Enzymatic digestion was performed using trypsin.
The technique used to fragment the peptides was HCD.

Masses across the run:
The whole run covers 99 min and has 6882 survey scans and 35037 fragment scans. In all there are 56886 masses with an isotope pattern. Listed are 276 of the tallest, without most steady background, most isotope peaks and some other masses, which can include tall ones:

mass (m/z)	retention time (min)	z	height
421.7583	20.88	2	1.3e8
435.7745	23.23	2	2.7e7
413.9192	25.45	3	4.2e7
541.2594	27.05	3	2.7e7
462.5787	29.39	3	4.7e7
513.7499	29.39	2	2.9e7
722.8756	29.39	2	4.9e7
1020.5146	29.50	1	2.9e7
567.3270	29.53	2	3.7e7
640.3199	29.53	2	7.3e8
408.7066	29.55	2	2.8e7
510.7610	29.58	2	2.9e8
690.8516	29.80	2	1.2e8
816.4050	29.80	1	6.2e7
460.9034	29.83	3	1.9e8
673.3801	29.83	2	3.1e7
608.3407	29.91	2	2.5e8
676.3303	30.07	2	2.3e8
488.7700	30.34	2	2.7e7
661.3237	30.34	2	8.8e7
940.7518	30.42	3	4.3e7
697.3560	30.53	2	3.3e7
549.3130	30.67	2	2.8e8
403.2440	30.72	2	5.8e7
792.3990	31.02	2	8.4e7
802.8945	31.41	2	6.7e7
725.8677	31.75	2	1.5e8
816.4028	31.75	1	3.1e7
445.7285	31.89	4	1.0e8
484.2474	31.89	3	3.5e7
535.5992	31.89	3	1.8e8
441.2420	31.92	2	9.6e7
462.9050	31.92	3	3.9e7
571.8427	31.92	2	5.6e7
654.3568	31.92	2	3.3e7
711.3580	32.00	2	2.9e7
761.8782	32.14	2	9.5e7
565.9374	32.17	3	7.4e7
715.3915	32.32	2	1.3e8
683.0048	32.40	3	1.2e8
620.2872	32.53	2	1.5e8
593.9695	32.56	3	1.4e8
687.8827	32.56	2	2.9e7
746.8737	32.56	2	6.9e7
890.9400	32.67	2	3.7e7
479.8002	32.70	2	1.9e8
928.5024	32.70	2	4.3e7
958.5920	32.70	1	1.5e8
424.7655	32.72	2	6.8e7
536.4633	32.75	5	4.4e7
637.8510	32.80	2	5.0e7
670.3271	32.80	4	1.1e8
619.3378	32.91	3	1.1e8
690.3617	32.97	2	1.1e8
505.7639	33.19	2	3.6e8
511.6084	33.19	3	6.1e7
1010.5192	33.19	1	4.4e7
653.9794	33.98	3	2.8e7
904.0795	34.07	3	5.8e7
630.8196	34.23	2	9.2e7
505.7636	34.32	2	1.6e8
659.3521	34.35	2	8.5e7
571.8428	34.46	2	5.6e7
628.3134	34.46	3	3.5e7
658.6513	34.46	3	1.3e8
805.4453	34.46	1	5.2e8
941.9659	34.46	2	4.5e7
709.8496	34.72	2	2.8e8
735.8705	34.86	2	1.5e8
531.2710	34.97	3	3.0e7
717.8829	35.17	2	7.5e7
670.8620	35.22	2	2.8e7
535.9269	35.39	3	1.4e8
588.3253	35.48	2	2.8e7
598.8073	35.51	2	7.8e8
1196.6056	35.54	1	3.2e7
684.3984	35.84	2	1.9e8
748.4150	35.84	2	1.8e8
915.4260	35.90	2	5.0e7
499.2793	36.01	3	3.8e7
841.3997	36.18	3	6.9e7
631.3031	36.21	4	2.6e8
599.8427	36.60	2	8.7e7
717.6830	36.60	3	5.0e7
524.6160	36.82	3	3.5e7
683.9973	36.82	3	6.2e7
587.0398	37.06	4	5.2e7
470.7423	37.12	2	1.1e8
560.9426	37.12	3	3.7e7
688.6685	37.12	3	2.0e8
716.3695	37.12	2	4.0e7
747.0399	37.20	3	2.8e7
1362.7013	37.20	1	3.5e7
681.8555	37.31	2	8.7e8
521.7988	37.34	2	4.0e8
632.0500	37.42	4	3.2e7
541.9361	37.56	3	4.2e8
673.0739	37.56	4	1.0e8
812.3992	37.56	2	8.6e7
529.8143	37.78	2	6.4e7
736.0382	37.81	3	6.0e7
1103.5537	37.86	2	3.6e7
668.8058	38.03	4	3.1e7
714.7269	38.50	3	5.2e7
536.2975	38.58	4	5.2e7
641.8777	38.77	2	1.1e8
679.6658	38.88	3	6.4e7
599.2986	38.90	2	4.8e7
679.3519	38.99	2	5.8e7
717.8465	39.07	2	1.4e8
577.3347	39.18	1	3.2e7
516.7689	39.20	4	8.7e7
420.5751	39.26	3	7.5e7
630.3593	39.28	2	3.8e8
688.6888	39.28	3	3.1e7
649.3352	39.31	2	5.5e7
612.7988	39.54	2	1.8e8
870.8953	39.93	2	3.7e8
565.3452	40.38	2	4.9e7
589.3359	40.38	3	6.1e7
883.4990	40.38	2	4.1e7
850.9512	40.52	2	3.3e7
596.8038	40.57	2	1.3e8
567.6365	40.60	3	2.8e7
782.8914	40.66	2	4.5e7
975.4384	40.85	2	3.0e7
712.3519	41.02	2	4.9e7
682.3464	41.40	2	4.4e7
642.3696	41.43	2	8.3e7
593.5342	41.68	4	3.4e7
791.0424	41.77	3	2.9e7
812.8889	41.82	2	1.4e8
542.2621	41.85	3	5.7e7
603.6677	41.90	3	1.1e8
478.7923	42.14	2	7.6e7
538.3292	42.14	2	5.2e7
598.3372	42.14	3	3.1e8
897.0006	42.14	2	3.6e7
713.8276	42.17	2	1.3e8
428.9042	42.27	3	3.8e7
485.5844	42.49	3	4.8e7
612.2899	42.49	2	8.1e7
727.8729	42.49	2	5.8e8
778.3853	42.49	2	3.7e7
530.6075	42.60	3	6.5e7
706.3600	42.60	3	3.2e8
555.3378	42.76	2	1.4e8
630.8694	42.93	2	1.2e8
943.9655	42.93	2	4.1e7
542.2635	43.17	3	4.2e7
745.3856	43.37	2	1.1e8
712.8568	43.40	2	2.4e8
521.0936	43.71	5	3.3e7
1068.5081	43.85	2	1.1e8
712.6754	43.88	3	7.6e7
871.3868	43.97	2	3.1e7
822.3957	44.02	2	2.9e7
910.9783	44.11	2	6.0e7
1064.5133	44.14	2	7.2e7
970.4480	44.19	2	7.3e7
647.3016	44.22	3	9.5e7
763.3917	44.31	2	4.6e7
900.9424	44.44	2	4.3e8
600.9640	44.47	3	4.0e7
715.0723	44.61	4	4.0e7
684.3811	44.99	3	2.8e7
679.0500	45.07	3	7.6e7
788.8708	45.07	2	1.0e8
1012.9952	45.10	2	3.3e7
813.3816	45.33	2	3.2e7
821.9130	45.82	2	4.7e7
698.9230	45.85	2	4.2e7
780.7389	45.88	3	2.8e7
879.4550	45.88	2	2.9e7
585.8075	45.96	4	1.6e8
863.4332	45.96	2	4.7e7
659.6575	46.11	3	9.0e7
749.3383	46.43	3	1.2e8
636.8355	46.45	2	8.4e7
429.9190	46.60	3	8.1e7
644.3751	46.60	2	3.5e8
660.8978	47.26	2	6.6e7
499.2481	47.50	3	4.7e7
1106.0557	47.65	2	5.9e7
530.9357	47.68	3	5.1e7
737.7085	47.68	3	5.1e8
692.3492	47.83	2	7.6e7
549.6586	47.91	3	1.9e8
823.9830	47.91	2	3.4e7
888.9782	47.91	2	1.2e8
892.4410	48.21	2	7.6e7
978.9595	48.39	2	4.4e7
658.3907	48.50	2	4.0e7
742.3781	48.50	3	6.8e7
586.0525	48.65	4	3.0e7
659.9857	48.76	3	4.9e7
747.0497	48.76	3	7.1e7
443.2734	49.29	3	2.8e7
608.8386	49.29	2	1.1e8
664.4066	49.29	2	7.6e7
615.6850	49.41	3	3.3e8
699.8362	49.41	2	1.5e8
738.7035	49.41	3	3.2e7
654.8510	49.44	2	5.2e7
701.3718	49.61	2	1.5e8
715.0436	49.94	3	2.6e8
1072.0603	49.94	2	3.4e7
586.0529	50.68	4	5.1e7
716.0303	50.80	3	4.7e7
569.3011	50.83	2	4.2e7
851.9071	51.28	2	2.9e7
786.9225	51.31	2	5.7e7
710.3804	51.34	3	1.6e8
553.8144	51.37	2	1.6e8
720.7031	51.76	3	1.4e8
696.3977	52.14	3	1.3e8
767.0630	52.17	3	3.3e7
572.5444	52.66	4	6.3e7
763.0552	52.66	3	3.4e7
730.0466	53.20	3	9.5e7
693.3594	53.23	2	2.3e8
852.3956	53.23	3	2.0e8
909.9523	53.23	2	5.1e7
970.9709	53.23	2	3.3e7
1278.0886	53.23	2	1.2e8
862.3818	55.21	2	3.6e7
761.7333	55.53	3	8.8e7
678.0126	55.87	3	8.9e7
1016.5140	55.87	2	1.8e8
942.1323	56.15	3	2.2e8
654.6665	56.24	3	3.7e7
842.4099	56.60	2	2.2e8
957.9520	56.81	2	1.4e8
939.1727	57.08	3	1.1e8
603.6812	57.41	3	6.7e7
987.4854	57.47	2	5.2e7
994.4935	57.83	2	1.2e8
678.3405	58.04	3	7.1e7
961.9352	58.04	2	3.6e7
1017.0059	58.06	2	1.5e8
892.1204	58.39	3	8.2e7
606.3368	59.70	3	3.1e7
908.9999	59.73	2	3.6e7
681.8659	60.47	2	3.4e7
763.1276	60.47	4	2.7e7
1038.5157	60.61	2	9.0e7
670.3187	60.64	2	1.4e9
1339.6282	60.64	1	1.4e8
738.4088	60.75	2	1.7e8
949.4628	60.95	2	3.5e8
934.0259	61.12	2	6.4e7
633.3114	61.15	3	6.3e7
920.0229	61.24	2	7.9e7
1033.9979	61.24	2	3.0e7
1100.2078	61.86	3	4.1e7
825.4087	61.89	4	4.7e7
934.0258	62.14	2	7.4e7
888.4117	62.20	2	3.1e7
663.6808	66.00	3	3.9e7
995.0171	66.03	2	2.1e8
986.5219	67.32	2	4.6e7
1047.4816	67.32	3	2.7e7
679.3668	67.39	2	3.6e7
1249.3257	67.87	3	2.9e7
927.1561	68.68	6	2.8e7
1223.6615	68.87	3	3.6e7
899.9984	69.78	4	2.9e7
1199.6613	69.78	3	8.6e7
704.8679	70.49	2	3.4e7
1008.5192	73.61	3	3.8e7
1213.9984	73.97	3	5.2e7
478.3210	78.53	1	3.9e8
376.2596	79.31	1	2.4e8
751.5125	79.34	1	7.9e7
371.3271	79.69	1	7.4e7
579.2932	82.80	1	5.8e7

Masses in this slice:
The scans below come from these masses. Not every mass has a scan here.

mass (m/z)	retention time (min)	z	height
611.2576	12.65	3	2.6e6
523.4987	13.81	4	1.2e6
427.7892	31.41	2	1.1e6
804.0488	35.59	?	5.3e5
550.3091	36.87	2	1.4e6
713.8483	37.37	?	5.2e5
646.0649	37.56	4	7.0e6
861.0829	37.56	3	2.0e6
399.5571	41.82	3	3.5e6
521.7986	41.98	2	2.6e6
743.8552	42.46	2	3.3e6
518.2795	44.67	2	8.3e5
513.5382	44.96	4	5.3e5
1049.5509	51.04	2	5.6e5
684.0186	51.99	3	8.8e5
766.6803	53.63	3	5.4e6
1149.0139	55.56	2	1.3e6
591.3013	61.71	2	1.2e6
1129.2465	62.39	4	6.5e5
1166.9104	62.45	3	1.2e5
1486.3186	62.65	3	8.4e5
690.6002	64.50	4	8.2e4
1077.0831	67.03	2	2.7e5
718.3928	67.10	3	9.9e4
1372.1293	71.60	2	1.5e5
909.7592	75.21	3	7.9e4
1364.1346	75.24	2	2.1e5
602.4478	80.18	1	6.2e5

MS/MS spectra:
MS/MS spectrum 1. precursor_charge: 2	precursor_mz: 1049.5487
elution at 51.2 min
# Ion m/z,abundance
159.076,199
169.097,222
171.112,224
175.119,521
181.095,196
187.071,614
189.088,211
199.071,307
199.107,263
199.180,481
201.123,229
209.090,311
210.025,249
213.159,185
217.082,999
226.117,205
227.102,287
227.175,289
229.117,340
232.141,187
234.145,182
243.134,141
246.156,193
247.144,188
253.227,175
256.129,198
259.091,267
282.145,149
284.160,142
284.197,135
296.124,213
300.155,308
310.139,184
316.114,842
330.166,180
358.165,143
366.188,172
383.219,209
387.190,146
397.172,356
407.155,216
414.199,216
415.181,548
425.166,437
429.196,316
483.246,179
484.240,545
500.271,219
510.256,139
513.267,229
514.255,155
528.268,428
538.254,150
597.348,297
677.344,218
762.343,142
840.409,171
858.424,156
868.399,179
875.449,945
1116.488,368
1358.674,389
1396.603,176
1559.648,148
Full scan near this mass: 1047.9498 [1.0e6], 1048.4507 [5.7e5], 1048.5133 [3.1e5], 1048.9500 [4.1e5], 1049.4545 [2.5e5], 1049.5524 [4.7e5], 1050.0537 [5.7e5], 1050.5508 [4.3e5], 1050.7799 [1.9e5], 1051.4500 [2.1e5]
What each peak is: 199.180 a2, 227.175 b2, 234.145 y2, 284.197 b3, 677.344 y6, 858.424 y8-NH3, 875.449 y8, 1358.674 y13
Leading candidate: LIGEEVVPASLDPTTNVESK, probability 0.90

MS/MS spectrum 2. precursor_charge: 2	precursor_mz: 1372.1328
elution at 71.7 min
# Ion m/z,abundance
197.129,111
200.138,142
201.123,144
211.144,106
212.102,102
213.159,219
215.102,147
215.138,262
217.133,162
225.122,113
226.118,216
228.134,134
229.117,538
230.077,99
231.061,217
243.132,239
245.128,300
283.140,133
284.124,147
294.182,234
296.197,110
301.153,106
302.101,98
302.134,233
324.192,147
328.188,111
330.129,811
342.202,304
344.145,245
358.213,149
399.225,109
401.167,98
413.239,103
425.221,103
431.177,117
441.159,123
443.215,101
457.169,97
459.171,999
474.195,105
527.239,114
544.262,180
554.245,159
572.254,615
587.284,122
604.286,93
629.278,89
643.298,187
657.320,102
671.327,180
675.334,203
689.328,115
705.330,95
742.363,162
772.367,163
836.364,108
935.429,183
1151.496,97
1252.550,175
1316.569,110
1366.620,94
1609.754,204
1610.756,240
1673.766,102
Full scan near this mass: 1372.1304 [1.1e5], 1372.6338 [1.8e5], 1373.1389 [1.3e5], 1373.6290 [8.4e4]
What each peak is: 231.061 b2, 294.182 y2, 302.134 a3, 324.192 int(VEL-H2O), 330.129 b3, 342.202 int(VEL), 344.145 int(DVE), 358.213 int(PFI), 413.239 int(ELVA), 431.177 a4, 441.159 b4-H2O, 459.171 b4, 544.262 a5, 554.245 b5-H2O, 572.254 b5, 604.286 y4, 671.327 b6, 675.334 int(PFITTD), 705.330 y5, 742.363 b7, 772.367 y6-CH4SO, 836.364 y6, 935.429 y7-CH4SO, 1252.550 y10-CH4SO, 1316.569 y10, 1609.754 y13-CH4SO, 1610.756 y13-CH4SO 13C, 1673.766 y13
Leading candidate: DDVELVAVNDPFITTDYMTYM[Oxidation]FK, probability 0.65; alternatively DDVELVAVNDPFITTDYM[Oxidation]TYMFK, probability 0.30

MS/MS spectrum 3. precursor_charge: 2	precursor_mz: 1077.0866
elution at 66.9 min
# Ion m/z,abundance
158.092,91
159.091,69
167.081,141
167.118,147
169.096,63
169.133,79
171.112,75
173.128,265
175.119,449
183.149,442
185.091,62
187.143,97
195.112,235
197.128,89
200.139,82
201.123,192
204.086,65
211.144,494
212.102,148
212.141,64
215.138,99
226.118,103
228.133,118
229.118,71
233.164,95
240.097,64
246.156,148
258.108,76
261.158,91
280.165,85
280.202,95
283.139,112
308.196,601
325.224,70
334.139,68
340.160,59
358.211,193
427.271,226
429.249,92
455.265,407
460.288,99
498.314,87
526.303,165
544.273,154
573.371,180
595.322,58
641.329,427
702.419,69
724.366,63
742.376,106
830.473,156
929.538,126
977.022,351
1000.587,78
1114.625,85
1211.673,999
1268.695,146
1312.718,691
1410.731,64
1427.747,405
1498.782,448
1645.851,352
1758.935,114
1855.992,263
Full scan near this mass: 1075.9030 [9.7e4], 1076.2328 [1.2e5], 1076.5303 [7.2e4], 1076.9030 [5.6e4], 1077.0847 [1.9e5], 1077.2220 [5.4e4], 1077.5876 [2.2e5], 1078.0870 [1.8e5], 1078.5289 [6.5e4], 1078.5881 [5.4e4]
What each peak is: 158.092 y1-NH3, 167.118 int(PP-CO), 171.112 int(AV), 173.128 a2, 175.119 y1, 183.149 int(LP-CO), 187.143 int(LT-CO), 195.112 int(PP), 197.128 int(LT-H2O), 200.139 int(VQ-CO), 201.123 b2, 211.144 int(LP), 212.102 int(PN), 215.138 int(LT), 228.133 int(VQ), 233.164 int(LF-CO), 240.097 int(QE-H2O), 246.156 y2, 258.108 int(QE), 261.158 int(LF), 280.165 b3-H2O, 283.139 int(PNA), 308.196 int(LPP), 334.139 int(FAD), 358.211 int(PLF), 429.249 int(PLFA), 455.265 int(PPLF), 460.288 y4, 526.303 int(PPLFA), 544.273 int(PLFAD), 573.371 y5, 641.329 int(PPLFAD), 702.419 y6, 830.473 y7, 929.538 y8, 977.022 y18 2+, 1114.625 y10, 1211.673 y11, 1312.718 y12, 1410.731 y13-NH3, 1427.747 y13, 1498.782 y14, 1645.851 y15, 1758.935 y16, 1855.992 y17
Leading candidate: SLPPLFADTPNAVQELTIAR, probability 0.99

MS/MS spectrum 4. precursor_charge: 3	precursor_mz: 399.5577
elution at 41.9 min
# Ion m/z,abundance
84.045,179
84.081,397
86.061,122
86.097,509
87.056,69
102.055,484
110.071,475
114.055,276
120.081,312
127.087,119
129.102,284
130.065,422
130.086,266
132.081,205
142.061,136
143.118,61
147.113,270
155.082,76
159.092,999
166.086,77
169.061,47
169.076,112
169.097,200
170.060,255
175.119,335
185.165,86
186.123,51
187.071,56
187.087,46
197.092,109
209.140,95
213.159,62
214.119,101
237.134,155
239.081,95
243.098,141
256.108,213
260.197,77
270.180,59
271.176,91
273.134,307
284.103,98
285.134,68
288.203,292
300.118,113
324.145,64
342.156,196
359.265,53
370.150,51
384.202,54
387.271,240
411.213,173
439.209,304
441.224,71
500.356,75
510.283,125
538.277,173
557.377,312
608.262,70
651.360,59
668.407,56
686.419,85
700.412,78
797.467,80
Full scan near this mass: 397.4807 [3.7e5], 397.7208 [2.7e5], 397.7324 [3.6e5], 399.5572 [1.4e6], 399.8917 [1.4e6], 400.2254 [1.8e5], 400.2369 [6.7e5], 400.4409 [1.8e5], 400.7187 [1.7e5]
What each peak is: 84.081 immonium K-NH3, 86.097 immonium L/I, 87.056 immonium N, 110.071 immonium H, 120.081 immonium F, 129.102 y1-H2O, 130.086 y1-NH3, 147.113 y1, 159.092 immonium W, 186.123 a2, 197.092 b2-NH3, 214.119 b2, 260.197 y2, 342.156 int(GFH), 359.265 y3, 384.202 int(FHV), 439.209 int(PGFH), 441.224 int(GFHV), 538.277 int(PGFHV), 651.360 int(PGFHVL), 700.412 y6, 797.467 y7
Leading candidate: VNWPGFHVLK, probability 0.99

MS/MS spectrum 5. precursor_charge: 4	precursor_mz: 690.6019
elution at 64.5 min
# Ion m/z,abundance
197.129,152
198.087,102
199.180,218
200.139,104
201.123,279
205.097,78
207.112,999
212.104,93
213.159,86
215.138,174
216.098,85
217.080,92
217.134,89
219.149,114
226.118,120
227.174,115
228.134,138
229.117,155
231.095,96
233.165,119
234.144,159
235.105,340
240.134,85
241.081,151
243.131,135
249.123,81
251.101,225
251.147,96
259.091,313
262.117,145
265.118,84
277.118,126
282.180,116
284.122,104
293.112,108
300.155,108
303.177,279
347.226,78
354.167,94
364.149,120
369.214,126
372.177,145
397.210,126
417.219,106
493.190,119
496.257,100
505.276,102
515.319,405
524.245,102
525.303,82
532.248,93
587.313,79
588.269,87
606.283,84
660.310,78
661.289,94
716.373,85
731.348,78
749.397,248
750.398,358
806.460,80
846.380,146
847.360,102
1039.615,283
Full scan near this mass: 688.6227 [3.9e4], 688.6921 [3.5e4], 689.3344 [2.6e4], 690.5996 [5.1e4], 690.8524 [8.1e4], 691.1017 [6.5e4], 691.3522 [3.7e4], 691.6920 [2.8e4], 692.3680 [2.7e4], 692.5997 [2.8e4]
What each peak is: 201.123 y4-NH3 2+, 207.112 a2, 234.144 y2, 235.105 b2, 282.180 int(PAL), 284.122 int(PAD), 300.155 int(IAD), 347.226 y3, 354.167 int(EEL-H2O), 364.149 b3, 369.214 int(PALS), 372.177 int(EEL), 397.210 int(PADL), 493.190 b4, 515.319 y5, 525.303 int(PADLK), 588.269 b5-H2O, 606.283 b5, 1039.615 y10
Leading candidate: SFEELIADYESGELHPADLKPALSK, probability 0.90

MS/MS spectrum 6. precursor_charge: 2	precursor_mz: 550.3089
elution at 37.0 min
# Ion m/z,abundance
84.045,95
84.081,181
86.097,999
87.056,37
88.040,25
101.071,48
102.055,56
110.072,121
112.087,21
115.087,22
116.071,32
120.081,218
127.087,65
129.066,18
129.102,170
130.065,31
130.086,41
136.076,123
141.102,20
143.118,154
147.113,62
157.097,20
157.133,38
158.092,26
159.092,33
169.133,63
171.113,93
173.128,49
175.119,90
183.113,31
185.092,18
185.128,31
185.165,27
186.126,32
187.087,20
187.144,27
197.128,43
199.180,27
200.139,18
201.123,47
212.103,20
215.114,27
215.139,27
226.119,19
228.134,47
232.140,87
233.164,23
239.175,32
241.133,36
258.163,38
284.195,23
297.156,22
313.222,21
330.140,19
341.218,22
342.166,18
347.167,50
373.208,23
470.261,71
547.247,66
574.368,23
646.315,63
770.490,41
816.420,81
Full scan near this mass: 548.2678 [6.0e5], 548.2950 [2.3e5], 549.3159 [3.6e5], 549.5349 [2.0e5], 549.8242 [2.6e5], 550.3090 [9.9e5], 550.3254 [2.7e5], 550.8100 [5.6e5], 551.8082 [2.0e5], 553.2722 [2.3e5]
What each peak is: 84.045 immonium E-H2O, 86.097 immonium L/I, 102.055 immonium E, 112.087 immonium R-NH3, 143.118 a2, 158.092 y1-NH3, 171.113 b2, 175.119 y1, 284.195 b3, 313.222 a4, 330.140 y2-NH3, 341.218 b4, 347.167 y2, 547.247 y4, 646.315 y5, 816.420 y7
Leading candidate: GIIGLVAED[Carbamidomethyl]R, probability 0.70

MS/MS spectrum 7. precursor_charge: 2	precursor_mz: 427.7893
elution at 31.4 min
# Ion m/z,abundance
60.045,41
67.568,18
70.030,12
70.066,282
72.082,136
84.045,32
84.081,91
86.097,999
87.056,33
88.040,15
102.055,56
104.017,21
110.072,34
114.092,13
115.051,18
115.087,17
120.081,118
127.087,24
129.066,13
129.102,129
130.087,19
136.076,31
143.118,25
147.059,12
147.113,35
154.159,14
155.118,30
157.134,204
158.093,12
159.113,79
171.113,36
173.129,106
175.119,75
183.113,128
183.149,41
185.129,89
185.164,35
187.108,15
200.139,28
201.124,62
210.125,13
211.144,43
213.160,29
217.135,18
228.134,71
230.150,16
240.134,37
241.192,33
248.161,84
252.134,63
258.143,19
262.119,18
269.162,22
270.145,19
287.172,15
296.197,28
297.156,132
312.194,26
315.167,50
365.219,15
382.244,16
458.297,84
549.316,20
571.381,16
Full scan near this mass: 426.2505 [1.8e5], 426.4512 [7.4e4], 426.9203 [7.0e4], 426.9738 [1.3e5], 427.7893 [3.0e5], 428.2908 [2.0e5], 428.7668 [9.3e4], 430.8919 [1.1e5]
What each peak is: 70.066 immonium P, 72.082 immonium V, 84.081 immonium K-NH3, 86.097 immonium L/I, 129.102 y1-H2O, 130.087 y1-NH3, 143.118 a2, 147.113 y1, 157.134 int(AL-CO), 171.113 b2, 183.149 int(IP-CO), 185.129 int(AL), 211.144 int(IP), 230.150 y2-H2O, 248.161 y2, 312.194 int(PLT), 458.297 y4, 571.381 y5
Leading candidate: VALIPLTK, probability 0.60

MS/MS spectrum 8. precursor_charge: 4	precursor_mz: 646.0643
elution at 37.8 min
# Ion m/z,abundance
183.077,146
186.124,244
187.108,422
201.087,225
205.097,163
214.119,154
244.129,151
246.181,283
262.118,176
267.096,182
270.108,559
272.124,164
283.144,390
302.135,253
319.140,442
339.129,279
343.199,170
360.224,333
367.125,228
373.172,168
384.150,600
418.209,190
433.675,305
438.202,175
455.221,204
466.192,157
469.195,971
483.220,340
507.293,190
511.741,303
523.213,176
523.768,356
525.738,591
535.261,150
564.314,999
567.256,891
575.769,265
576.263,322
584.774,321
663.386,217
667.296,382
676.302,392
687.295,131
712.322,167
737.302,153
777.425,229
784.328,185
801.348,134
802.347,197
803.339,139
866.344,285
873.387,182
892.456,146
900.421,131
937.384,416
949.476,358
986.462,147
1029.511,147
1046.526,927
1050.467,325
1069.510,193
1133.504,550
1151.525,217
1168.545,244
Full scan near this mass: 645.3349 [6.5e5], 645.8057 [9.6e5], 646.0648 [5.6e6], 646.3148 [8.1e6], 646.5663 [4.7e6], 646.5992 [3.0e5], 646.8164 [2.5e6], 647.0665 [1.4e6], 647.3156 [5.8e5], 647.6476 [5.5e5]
What each peak is: 246.181 y2, 270.108 int(PGD), 319.140 int(GFN), 343.199 y3-NH3, 360.224 y3, 384.150 int(PGDN), 418.209 int(NVGF), 483.220 int(PGDNV), 507.293 y4, 523.768 y10 2+, 564.314 y5, 663.386 y6, 777.425 y7, 892.456 y8, 949.476 y9, 1029.511 y10-NH3, 1046.526 y10, 1168.545 b21 2+
Leading candidate: FVEMHHEALQEALPGDNVGFNVK, probability 0.90

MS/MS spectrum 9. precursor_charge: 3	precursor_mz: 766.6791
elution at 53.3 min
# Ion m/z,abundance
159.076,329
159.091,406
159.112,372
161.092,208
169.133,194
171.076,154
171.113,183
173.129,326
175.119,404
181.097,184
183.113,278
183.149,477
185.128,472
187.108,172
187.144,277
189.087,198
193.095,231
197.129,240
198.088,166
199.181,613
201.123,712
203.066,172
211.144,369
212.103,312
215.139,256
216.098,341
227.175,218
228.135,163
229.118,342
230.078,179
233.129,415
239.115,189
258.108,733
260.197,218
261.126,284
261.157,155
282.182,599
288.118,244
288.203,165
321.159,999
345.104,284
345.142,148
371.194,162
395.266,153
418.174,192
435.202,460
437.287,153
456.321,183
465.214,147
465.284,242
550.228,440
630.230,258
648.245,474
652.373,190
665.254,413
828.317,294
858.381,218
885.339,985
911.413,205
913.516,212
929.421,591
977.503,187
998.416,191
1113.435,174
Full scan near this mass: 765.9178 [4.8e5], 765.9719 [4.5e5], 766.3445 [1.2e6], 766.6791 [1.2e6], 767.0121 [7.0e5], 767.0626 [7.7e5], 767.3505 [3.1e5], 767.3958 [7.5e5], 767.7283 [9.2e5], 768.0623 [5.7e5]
What each peak is: 161.092 a2, 171.076 b2-H2O, 189.087 b2, 550.228 y4, 665.254 y5, 828.317 y6, 885.339 y7, 998.416 y8
Leading candidate: TSDAKDPMAVPADLGYDENC[Carbamidomethyl]K isolated at M+1, probability 0.90

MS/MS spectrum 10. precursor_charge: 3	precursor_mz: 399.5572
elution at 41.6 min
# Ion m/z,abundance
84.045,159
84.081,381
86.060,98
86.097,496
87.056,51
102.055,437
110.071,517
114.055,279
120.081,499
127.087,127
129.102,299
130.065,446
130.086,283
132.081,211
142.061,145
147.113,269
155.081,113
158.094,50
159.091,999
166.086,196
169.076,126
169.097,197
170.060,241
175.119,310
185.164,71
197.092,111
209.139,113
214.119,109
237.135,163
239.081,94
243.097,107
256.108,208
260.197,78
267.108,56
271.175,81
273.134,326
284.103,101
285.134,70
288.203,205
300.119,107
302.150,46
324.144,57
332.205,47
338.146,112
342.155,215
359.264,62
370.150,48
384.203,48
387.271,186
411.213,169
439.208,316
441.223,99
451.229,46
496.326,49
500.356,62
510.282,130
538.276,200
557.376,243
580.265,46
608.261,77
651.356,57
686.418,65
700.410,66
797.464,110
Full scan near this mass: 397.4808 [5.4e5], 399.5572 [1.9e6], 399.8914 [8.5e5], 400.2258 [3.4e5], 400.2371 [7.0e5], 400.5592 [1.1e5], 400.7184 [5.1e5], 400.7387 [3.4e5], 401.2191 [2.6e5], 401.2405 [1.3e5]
The same precursor as scan 4 and at about the same time. Shared peaks include that scan's b2, y1, y2, y3, y6 and y7.
What each peak is: 84.081 immonium K-NH3, 86.097 immonium L/I, 87.056 immonium N, 110.071 immonium H, 120.081 immonium F, 129.102 y1-H2O, 130.086 y1-NH3, 147.113 y1, 159.091 immonium W, 197.092 b2-NH3, 214.119 b2, 260.197 y2, 302.150 int(PGF), 342.155 int(GFH), 359.264 y3, 384.203 int(FHV), 439.208 int(PGFH), 441.223 int(GFHV), 496.326 y4, 538.276 int(PGFHV), 651.356 int(PGFHVL), 700.410 y6, 797.464 y7
Leading candidate: VNWPGFHVLK, probability 0.99

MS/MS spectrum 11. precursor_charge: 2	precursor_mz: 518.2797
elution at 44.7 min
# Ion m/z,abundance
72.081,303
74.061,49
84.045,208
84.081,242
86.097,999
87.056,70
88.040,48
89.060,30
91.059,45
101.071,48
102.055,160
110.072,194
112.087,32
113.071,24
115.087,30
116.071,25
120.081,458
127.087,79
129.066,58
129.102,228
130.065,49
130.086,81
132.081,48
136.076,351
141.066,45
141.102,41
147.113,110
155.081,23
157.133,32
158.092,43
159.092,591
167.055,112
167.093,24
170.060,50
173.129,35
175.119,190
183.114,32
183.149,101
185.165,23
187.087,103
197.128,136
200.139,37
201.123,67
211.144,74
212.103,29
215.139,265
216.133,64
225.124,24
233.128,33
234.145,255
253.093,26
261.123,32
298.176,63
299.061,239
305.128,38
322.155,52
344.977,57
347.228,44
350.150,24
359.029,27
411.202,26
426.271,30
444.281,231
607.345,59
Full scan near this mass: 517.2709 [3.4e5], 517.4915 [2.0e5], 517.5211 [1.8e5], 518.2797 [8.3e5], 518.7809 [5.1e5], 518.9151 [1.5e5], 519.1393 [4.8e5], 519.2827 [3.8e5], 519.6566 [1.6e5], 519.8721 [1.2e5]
What each peak is: 84.045 immonium E-H2O, 84.081 immonium K-NH3, 86.097 immonium L/I, 102.055 a1, 129.102 y1-H2O, 130.086 y1-NH3, 136.076 immonium Y, 147.113 y1, 159.092 immonium W, 173.129 int(LS-CO), 183.114 int(LS-H2O), 183.149 int(PL-CO), 201.123 int(LS), 211.144 int(PL), 215.139 a2, 216.133 y2-H2O, 225.124 b2-H2O, 233.128 int(YP-CO), 234.145 y2, 261.123 int(YP), 298.176 int(PLS), 322.155 int(WY-CO), 347.228 y3, 350.150 int(WY), 411.202 b3-H2O, 426.271 y4-H2O, 444.281 y4, 607.345 y5
Leading candidate: ELWYPLSK, probability 0.98

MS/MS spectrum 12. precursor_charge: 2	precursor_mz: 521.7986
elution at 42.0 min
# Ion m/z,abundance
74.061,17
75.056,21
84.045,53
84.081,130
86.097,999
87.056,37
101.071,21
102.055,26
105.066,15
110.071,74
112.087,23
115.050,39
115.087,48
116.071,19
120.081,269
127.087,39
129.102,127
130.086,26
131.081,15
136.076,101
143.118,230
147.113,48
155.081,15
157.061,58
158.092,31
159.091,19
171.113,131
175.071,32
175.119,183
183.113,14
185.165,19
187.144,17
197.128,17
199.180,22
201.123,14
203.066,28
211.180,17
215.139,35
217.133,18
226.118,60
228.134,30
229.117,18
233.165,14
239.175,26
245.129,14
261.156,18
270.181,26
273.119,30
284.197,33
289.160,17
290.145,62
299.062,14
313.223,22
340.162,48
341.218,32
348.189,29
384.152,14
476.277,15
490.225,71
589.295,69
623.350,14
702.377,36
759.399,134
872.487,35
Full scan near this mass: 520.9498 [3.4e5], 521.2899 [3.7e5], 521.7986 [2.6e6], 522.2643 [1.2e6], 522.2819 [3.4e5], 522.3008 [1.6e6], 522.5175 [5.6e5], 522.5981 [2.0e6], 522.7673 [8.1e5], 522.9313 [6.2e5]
What each peak is: 84.045 immonium E-H2O, 86.097 immonium L/I, 102.055 immonium E, 112.087 immonium R-NH3, 143.118 a2, 158.092 y1-NH3, 171.113 b2, 175.119 y1, 270.181 int(GLV), 273.119 y2-NH3, 284.197 b3, 290.145 y2, 313.223 a4, 341.218 b4, 490.225 y4, 589.295 y5, 702.377 y6, 759.399 y7, 872.487 y8
Leading candidate: GIIGLVAEDR, probability 0.99

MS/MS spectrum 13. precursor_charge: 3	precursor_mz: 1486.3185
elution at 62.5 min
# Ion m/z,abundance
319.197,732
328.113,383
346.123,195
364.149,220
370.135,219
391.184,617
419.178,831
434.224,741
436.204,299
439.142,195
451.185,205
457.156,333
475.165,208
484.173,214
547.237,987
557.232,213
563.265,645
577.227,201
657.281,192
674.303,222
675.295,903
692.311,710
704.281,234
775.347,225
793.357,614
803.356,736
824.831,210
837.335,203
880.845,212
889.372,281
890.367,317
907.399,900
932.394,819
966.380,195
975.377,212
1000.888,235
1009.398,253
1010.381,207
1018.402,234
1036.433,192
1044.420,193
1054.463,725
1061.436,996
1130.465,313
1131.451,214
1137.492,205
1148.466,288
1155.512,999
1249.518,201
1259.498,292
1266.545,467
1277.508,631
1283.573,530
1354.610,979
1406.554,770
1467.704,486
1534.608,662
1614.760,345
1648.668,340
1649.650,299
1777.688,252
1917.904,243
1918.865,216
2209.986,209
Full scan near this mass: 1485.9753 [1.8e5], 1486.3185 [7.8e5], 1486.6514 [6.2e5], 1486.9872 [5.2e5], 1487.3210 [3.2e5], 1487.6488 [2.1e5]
What each peak is: 319.197 y3, 328.113 int(EES-H2O), 346.123 int(EES), 364.149 int(SEF), 391.184 a4, 419.178 b4, 434.224 y4, 451.185 int(FSSE), 475.165 int(EESE), 547.237 b5, 563.265 y5, 657.281 b6-H2O, 674.303 y6-H2O, 675.295 b6, 692.311 y6, 775.347 y7-H2O, 793.357 y7, 803.356 b7, 824.831 b14 2+, 880.845 b15-NH3 2+, 890.367 y8-NH3, 907.399 y8, 932.394 b8, 966.380 b17-NH3 2+, 1009.398 b18-H2O 2+, 1018.402 b18 2+, 1044.420 b9-NH3, 1054.463 y9, 1061.436 b9, 1130.465 b10-H2O, 1131.451 b10-NH3, 1137.492 y10-H2O, 1148.466 b10, 1155.512 y10, 1249.518 a11, 1259.498 b11-H2O, 1266.545 y11-NH3, 1277.508 b11, 1283.573 y11, 1354.610 y12, 1406.554 b12, 1467.704 y13, 1534.608 b13, 1614.760 y14, 1648.668 b14, 1777.688 b15
Leading candidate: SGHHQQQEESEEQNEGNSVLSGFSSEFLAQTFNTEEDTAK isolated at M+1, probability 0.90

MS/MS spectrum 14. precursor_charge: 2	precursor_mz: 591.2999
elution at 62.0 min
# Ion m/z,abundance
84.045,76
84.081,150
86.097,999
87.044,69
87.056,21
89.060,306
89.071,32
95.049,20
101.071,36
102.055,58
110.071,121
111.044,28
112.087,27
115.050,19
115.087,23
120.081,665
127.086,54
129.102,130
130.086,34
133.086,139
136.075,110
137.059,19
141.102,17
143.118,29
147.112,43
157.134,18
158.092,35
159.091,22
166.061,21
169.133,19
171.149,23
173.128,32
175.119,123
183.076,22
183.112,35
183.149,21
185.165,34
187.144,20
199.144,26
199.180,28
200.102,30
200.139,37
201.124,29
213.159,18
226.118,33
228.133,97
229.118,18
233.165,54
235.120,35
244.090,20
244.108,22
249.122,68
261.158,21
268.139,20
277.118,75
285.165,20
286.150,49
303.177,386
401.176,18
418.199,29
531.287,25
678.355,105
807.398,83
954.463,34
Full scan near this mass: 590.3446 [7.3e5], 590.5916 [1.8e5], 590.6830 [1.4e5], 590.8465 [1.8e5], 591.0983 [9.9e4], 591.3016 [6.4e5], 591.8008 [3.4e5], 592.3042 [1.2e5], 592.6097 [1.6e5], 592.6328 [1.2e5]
What each peak is: 84.045 immonium E-H2O, 86.097 immonium L/I, 87.056 a2, 101.071 immonium Q, 102.055 immonium E, 112.087 immonium R-NH3, 115.050 b2, 120.081 immonium F, 158.092 y1-NH3, 175.119 y1, 200.139 a3, 201.124 int(LD-CO), 228.133 b3, 229.118 int(LD), 233.165 int(LF-CO), 244.090 int(DQ), 249.122 int(FE-CO), 261.158 int(LF), 277.118 int(FE), 285.165 y2-H2O, 286.150 y2-NH3, 303.177 y2, 401.176 y3-NH3, 418.199 y3, 531.287 y4, 678.355 y5, 807.398 y6, 954.463 y7
Leading candidate: GGLFEFLDQR, probability 0.99

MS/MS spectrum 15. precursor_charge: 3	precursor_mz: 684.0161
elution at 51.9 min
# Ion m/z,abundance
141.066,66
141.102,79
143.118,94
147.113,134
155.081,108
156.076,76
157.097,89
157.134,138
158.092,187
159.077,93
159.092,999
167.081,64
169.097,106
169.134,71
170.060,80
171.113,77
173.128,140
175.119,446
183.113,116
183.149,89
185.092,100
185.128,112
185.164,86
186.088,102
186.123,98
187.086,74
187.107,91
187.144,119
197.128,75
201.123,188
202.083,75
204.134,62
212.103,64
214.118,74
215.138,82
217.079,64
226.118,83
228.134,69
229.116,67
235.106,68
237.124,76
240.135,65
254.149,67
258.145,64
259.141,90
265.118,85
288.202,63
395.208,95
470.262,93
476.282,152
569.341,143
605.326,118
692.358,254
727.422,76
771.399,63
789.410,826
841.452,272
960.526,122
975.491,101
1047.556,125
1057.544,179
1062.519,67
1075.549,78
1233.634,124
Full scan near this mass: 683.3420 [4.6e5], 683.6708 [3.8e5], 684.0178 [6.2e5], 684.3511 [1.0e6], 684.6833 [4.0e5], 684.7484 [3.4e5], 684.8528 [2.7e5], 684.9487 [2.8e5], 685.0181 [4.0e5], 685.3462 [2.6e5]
What each peak is: 141.066 int(TG-H2O), 157.097 int(PS-CO), 157.134 a2, 158.092 y1-NH3, 159.077 int(TG), 159.092 immonium W, 167.081 int(PS-H2O), 173.128 int(TV-CO), 175.119 y1, 183.113 int(TV-H2O), 185.092 int(PS), 185.128 b2, 201.123 int(TV), 235.106 int(FS), 259.141 y2-NH3, 395.208 y7 2+, 476.282 y4, 569.341 b5, 605.326 y5, 692.358 y6, 771.399 y7-H2O, 789.410 y7, 841.452 b8, 975.491 y8, 1047.556 a10, 1057.544 b10-H2O, 1062.519 y9, 1075.549 b10
Leading candidate: ALRLDTGNFSWPSETVTR, probability 0.99

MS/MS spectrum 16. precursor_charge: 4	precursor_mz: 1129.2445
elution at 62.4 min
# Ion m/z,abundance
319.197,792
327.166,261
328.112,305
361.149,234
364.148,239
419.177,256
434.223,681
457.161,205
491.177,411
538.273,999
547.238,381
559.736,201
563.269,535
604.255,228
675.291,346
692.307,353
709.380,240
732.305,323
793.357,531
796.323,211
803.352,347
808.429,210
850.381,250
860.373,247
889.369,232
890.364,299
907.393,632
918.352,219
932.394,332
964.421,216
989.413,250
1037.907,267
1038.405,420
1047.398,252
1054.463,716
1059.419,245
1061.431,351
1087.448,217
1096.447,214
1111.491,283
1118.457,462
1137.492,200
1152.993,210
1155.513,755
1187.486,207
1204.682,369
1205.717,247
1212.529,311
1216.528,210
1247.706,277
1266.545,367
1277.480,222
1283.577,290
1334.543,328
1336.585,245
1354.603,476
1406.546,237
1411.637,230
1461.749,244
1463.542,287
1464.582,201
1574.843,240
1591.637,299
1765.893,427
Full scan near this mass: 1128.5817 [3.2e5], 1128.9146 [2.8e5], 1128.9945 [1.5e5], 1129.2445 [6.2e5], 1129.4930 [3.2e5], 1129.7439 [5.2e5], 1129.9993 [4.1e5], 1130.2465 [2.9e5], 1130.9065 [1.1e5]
What each peak is: no assignments
Leading candidate: none found

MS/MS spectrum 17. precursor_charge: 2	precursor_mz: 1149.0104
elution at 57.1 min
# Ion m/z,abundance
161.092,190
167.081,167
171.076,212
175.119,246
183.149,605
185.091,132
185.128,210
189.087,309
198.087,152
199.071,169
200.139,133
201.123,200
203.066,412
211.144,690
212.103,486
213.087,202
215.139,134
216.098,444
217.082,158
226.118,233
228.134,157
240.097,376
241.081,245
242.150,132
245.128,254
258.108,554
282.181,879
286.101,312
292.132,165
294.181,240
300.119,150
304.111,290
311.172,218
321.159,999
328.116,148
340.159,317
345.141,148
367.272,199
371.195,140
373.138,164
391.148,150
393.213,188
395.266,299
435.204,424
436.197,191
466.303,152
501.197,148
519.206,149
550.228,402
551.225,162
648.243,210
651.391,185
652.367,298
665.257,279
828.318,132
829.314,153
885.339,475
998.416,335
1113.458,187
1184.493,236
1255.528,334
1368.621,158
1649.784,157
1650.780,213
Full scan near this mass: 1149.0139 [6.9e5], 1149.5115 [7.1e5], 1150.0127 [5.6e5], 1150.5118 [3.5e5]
What each peak is: 161.092 a2, 171.076 b2-H2O, 189.087 b2, 286.101 b3-H2O, 304.111 b3, 550.228 y4, 665.257 y5, 828.318 y6, 885.339 y7, 998.416 y8, 1113.458 y9, 1184.493 y10
Leading candidate: TSDAKDPMAVPADLGYDENC[Carbamidomethyl]K, probability 0.85

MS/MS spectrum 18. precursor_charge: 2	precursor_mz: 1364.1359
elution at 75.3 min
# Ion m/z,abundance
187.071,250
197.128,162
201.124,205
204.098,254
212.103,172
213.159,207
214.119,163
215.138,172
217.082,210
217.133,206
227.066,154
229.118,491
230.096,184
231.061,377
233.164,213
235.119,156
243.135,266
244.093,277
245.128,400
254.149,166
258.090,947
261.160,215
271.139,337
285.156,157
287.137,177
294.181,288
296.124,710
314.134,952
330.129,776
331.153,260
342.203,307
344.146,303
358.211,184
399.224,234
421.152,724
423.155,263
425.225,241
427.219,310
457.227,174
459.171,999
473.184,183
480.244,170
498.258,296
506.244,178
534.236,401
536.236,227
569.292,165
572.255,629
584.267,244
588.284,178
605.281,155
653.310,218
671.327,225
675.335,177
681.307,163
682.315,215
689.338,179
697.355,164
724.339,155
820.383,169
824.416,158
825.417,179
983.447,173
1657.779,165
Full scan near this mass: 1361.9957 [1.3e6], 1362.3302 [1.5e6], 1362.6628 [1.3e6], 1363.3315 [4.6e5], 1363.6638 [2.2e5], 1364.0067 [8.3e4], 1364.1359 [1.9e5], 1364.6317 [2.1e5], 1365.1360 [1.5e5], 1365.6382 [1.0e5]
What each peak is: 231.061 b2, 285.156 int(AVN), 294.181 y2, 330.129 b3, 342.203 int(VEL), 344.146 int(DVE), 358.211 int(PFI), 425.225 y3, 457.227 int(DVEL), 459.171 b4, 572.255 b5, 588.284 y4, 653.310 b6-H2O, 671.327 b6, 675.335 int(PFITTD), 689.338 y5, 724.339 b7-H2O, 820.383 y6, 983.447 y7, 1657.779 y13
Leading candidate: DDVELVAVNDPFITTDYMTYMFK, probability 0.99

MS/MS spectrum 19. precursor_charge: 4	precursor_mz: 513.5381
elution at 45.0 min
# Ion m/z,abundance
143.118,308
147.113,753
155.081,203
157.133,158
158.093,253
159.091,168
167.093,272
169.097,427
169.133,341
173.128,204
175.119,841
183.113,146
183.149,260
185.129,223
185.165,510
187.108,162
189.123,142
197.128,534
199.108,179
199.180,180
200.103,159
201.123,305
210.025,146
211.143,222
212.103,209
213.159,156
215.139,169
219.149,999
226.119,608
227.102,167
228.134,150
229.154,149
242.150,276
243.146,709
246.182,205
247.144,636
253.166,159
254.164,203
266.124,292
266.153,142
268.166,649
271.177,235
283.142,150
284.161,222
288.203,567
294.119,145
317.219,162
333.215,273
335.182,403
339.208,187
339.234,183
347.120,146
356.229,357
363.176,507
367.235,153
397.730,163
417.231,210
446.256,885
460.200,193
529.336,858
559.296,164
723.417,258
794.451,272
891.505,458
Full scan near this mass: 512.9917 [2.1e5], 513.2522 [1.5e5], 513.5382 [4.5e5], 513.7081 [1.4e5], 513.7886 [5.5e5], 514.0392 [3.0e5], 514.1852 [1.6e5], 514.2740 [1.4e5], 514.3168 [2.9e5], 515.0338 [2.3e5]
What each peak is: 147.113 y1, 226.119 b2-NH3, 229.154 y2-NH3, 243.146 b2, 246.182 y2, 266.124 int(AGH), 284.161 int(PVS), 333.215 y3, 347.120 int(SSGD), 356.229 b3, 363.176 int(PAGH), 397.730 y8 2+, 446.256 y9 2+, 529.336 y5, 559.296 int(PAGHPV), 723.417 y7, 794.451 y8, 891.505 y9
Leading candidate: AK[Carbamyl]LSSGDVFVIPAGHPVSVK, probability 0.30; alternatively [Carbamyl]-AKLSSGDVFVIPAGHPVSVK, probability 0.10

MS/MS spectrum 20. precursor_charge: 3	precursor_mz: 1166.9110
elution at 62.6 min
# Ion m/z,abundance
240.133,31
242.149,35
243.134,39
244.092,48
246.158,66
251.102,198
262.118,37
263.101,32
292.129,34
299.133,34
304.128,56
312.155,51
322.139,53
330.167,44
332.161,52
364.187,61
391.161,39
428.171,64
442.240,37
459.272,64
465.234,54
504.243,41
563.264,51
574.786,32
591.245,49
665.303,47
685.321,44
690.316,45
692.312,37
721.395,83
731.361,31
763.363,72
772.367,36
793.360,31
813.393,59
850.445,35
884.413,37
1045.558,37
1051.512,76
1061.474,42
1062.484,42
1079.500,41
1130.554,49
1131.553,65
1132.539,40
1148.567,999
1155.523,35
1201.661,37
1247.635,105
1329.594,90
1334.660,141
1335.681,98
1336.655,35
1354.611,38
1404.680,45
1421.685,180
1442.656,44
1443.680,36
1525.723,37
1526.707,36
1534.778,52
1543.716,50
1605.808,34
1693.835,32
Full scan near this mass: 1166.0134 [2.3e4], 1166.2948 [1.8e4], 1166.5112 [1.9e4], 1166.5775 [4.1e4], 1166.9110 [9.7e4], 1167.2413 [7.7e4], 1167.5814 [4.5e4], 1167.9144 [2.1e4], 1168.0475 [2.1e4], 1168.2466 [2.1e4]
What each peak is: 244.092 int(NE), 246.158 y2, 251.102 b2, 292.129 int(YQ), 299.133 int(PSN), 304.128 int(TGY-H2O), 312.155 int(DIT-H2O), 322.139 int(TGY), 330.167 int(DIT), 364.187 b3, 442.240 y4-NH3, 459.272 y4, 465.234 b4, 504.243 b5-H2O, 574.786 y10 2+, 665.303 b12 2+, 685.321 b6, 721.395 y6, 763.363 b14-H2O 2+, 772.367 b14 2+, 813.393 b7, 850.445 y7, 884.413 b8, 1051.512 y9, 1130.554 y10-H2O, 1131.553 y10-NH3, 1148.567 y10, 1247.635 y11, 1329.594 b12, 1334.660 y12, 1404.680 y13-NH3, 1421.685 y13, 1442.656 b13, 1525.723 b14-H2O, 1526.707 b14-NH3, 1534.778 y14, 1543.716 b14, 1605.808 y15
Leading candidate: SYITGYQASKDDITVYSALSSVPSNEYVNVAR isolated at M+1, probability 0.99

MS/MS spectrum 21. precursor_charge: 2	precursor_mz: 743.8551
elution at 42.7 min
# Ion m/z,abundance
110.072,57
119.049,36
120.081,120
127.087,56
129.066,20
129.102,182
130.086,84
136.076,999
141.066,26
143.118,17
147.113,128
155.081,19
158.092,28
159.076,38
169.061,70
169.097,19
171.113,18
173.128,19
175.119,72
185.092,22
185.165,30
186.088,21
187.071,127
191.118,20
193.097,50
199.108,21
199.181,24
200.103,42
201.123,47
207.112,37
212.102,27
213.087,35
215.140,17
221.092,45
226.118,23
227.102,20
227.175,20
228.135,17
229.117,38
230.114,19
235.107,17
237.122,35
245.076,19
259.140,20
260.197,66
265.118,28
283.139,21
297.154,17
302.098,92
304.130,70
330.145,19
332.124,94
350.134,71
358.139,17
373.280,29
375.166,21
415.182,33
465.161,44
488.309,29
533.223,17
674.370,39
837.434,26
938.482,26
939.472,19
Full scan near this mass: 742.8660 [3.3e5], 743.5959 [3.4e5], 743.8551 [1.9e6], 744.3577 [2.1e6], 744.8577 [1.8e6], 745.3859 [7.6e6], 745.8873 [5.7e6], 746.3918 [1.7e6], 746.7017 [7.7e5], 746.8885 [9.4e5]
What each peak is: 129.102 y1-H2O, 130.086 y1-NH3, 136.076 immonium Y, 147.113 y1, 159.076 a2, 169.061 b2-H2O, 187.071 b2, 193.097 int(GY-CO), 199.181 int(LL-CO), 200.103 int(AQ), 201.123 int(DL-CO), 207.112 int(YA-CO), 212.102 int(QT-H2O), 221.092 int(GY), 227.175 int(LL), 229.117 int(DL), 230.114 int(QT), 235.107 int(YA), 237.122 int(TY-CO), 245.076 int(ED), 260.197 y2, 265.118 int(TY), 302.098 int(GED), 332.124 b3-H2O, 350.134 b3, 373.280 y3, 415.182 int(GEDL), 465.161 int(YGED), 488.309 y4, 674.370 y6, 837.434 y7, 938.482 y8
Leading candidate: EGYAQTYGEDLLK, probability 0.99

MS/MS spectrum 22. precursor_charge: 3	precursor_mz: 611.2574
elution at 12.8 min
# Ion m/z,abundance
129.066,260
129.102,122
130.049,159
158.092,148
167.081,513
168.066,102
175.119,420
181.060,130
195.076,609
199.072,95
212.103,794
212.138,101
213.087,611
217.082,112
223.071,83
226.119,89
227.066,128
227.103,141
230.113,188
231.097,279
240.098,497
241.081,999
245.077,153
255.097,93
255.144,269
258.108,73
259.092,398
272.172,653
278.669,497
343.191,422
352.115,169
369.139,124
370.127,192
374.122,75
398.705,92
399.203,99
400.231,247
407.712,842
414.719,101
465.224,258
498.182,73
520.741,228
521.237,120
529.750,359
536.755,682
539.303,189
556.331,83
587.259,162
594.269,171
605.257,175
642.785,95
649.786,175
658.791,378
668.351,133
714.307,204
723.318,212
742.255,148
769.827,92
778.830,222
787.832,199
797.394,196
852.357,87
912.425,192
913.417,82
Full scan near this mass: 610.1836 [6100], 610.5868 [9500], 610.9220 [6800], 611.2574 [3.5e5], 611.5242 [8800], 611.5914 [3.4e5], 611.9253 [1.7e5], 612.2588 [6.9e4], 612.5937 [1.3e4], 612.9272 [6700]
What each peak is: 158.092 y1-NH3, 175.119 y1, 217.082 int(ED-CO), 226.119 int(QP), 227.066 int(ED-H2O), 230.113 a2, 231.097 int(EE-CO), 240.098 b2-H2O, 241.081 b2-NH3, 245.077 int(ED), 255.144 y2-NH3, 258.108 b2, 259.092 int(EE), 272.172 y2, 278.669 y4 2+, 343.191 y5 2+, 369.139 b3-H2O, 370.127 b3-NH3, 374.122 int(EED), 398.705 y6-H2O 2+, 399.203 y6-NH3 2+, 400.231 y3, 407.712 y6 2+, 465.224 y7 2+, 498.182 b4-H2O, 536.755 y8 2+, 539.303 y4-NH3, 556.331 y4, 594.269 y9 2+, 605.257 precursor-H2O 3+, 649.786 y10-H2O 2+, 658.791 y10 2+, 668.351 y5-NH3, 714.307 y11-H2O 2+, 723.318 y11 2+, 742.255 b6-H2O, 778.830 y12-H2O 2+, 787.832 y12 2+, 797.394 y6-NH3, 852.357 y13 2+, 912.425 y7-NH3
Leading candidate: QEEEEDE[Methyl]DEERQPR, probability 0.75; alternatively QEEEE[Methyl]DEDEERQPR, probability 0.10

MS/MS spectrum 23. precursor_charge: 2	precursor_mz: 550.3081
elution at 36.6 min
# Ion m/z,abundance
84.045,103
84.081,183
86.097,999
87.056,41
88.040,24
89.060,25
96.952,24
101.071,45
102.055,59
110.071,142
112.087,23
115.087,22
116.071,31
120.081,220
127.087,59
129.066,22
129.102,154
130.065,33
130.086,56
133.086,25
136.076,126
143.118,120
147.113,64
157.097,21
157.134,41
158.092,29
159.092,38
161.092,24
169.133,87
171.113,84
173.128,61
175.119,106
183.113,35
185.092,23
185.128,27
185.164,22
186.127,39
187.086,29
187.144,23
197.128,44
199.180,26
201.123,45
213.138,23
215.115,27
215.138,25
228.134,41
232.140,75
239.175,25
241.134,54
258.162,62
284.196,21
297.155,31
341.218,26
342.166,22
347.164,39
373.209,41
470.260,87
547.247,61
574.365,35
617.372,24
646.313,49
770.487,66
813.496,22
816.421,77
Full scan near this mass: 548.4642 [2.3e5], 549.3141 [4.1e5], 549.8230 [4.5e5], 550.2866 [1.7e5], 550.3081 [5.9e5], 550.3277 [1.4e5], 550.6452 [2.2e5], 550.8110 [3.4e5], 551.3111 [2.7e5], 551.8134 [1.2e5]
Against scan 12, the neutral mass is about 57.02 Da heavier. Shared peaks include that scan's b2, b3, b4 and y1. Moved by the same mass: scan 12's y2 to 347.164, y4 to 547.247, y5 to 646.313, y7 to 816.421.
What each peak is: 84.045 immonium E-H2O, 86.097 immonium L/I, 102.055 immonium E, 112.087 immonium R-NH3, 143.118 a2, 158.092 y1-NH3, 171.113 b2, 175.119 y1, 284.196 b3, 341.218 b4, 347.164 y2, 547.247 y4, 646.313 y5, 816.421 y7
Leading candidate: GIIGLVAED[Carbamidomethyl]R, probability 0.60; alternatively GIIGLVAE[Carbamidomethyl]DR, probability 0.10

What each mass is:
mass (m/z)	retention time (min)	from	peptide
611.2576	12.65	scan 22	QEEEEDE[Methyl]DEERQPR (site uncertain)
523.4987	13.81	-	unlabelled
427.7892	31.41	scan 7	VALIPLTK (uncertain)
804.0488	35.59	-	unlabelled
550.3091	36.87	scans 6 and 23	GIIGLVAED[Carbamidomethyl]R (uncertain)
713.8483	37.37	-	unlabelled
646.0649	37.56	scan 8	FVEMHHEALQEALPGDNVGFNVK
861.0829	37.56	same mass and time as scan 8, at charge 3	FVEMHHEALQEALPGDNVGFNVK
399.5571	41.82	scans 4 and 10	VNWPGFHVLK
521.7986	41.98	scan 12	GIIGLVAEDR
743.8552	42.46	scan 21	EGYAQTYGEDLLK
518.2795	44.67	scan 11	ELWYPLSK
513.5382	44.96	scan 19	AK[Carbamyl]LSSGDVFVIPAGHPVSVK (only a guess)
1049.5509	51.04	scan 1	LIGEEVVPASLDPTTNVESK
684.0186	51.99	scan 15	ALRLDTGNFSWPSETVTR
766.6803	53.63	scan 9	TSDAKDPMAVPADLGYDENC[Carbamidomethyl]K isolated at M+1
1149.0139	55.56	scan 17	TSDAKDPMAVPADLGYDENC[Carbamidomethyl]K
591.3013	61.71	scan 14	GGLFEFLDQR
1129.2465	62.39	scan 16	unlabelled
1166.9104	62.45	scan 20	SYITGYQASKDDITVYSALSSVPSNEYVNVAR isolated at M+1
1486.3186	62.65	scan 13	SGHHQQQEESEEQNEGNSVLSGFSSEFLAQTFNTEEDTAK isolated at M+1
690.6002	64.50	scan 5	SFEELIADYESGELHPADLKPALSK
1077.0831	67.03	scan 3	SLPPLFADTPNAVQELTIAR
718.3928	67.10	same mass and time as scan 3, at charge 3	SLPPLFADTPNAVQELTIAR
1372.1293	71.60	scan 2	DDVELVAVNDPFITTDYMTYM[Oxidation]FK (site uncertain)
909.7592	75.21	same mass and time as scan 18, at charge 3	DDVELVAVNDPFITTDYMTYMFK
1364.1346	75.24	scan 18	DDVELVAVNDPFITTDYMTYMFK
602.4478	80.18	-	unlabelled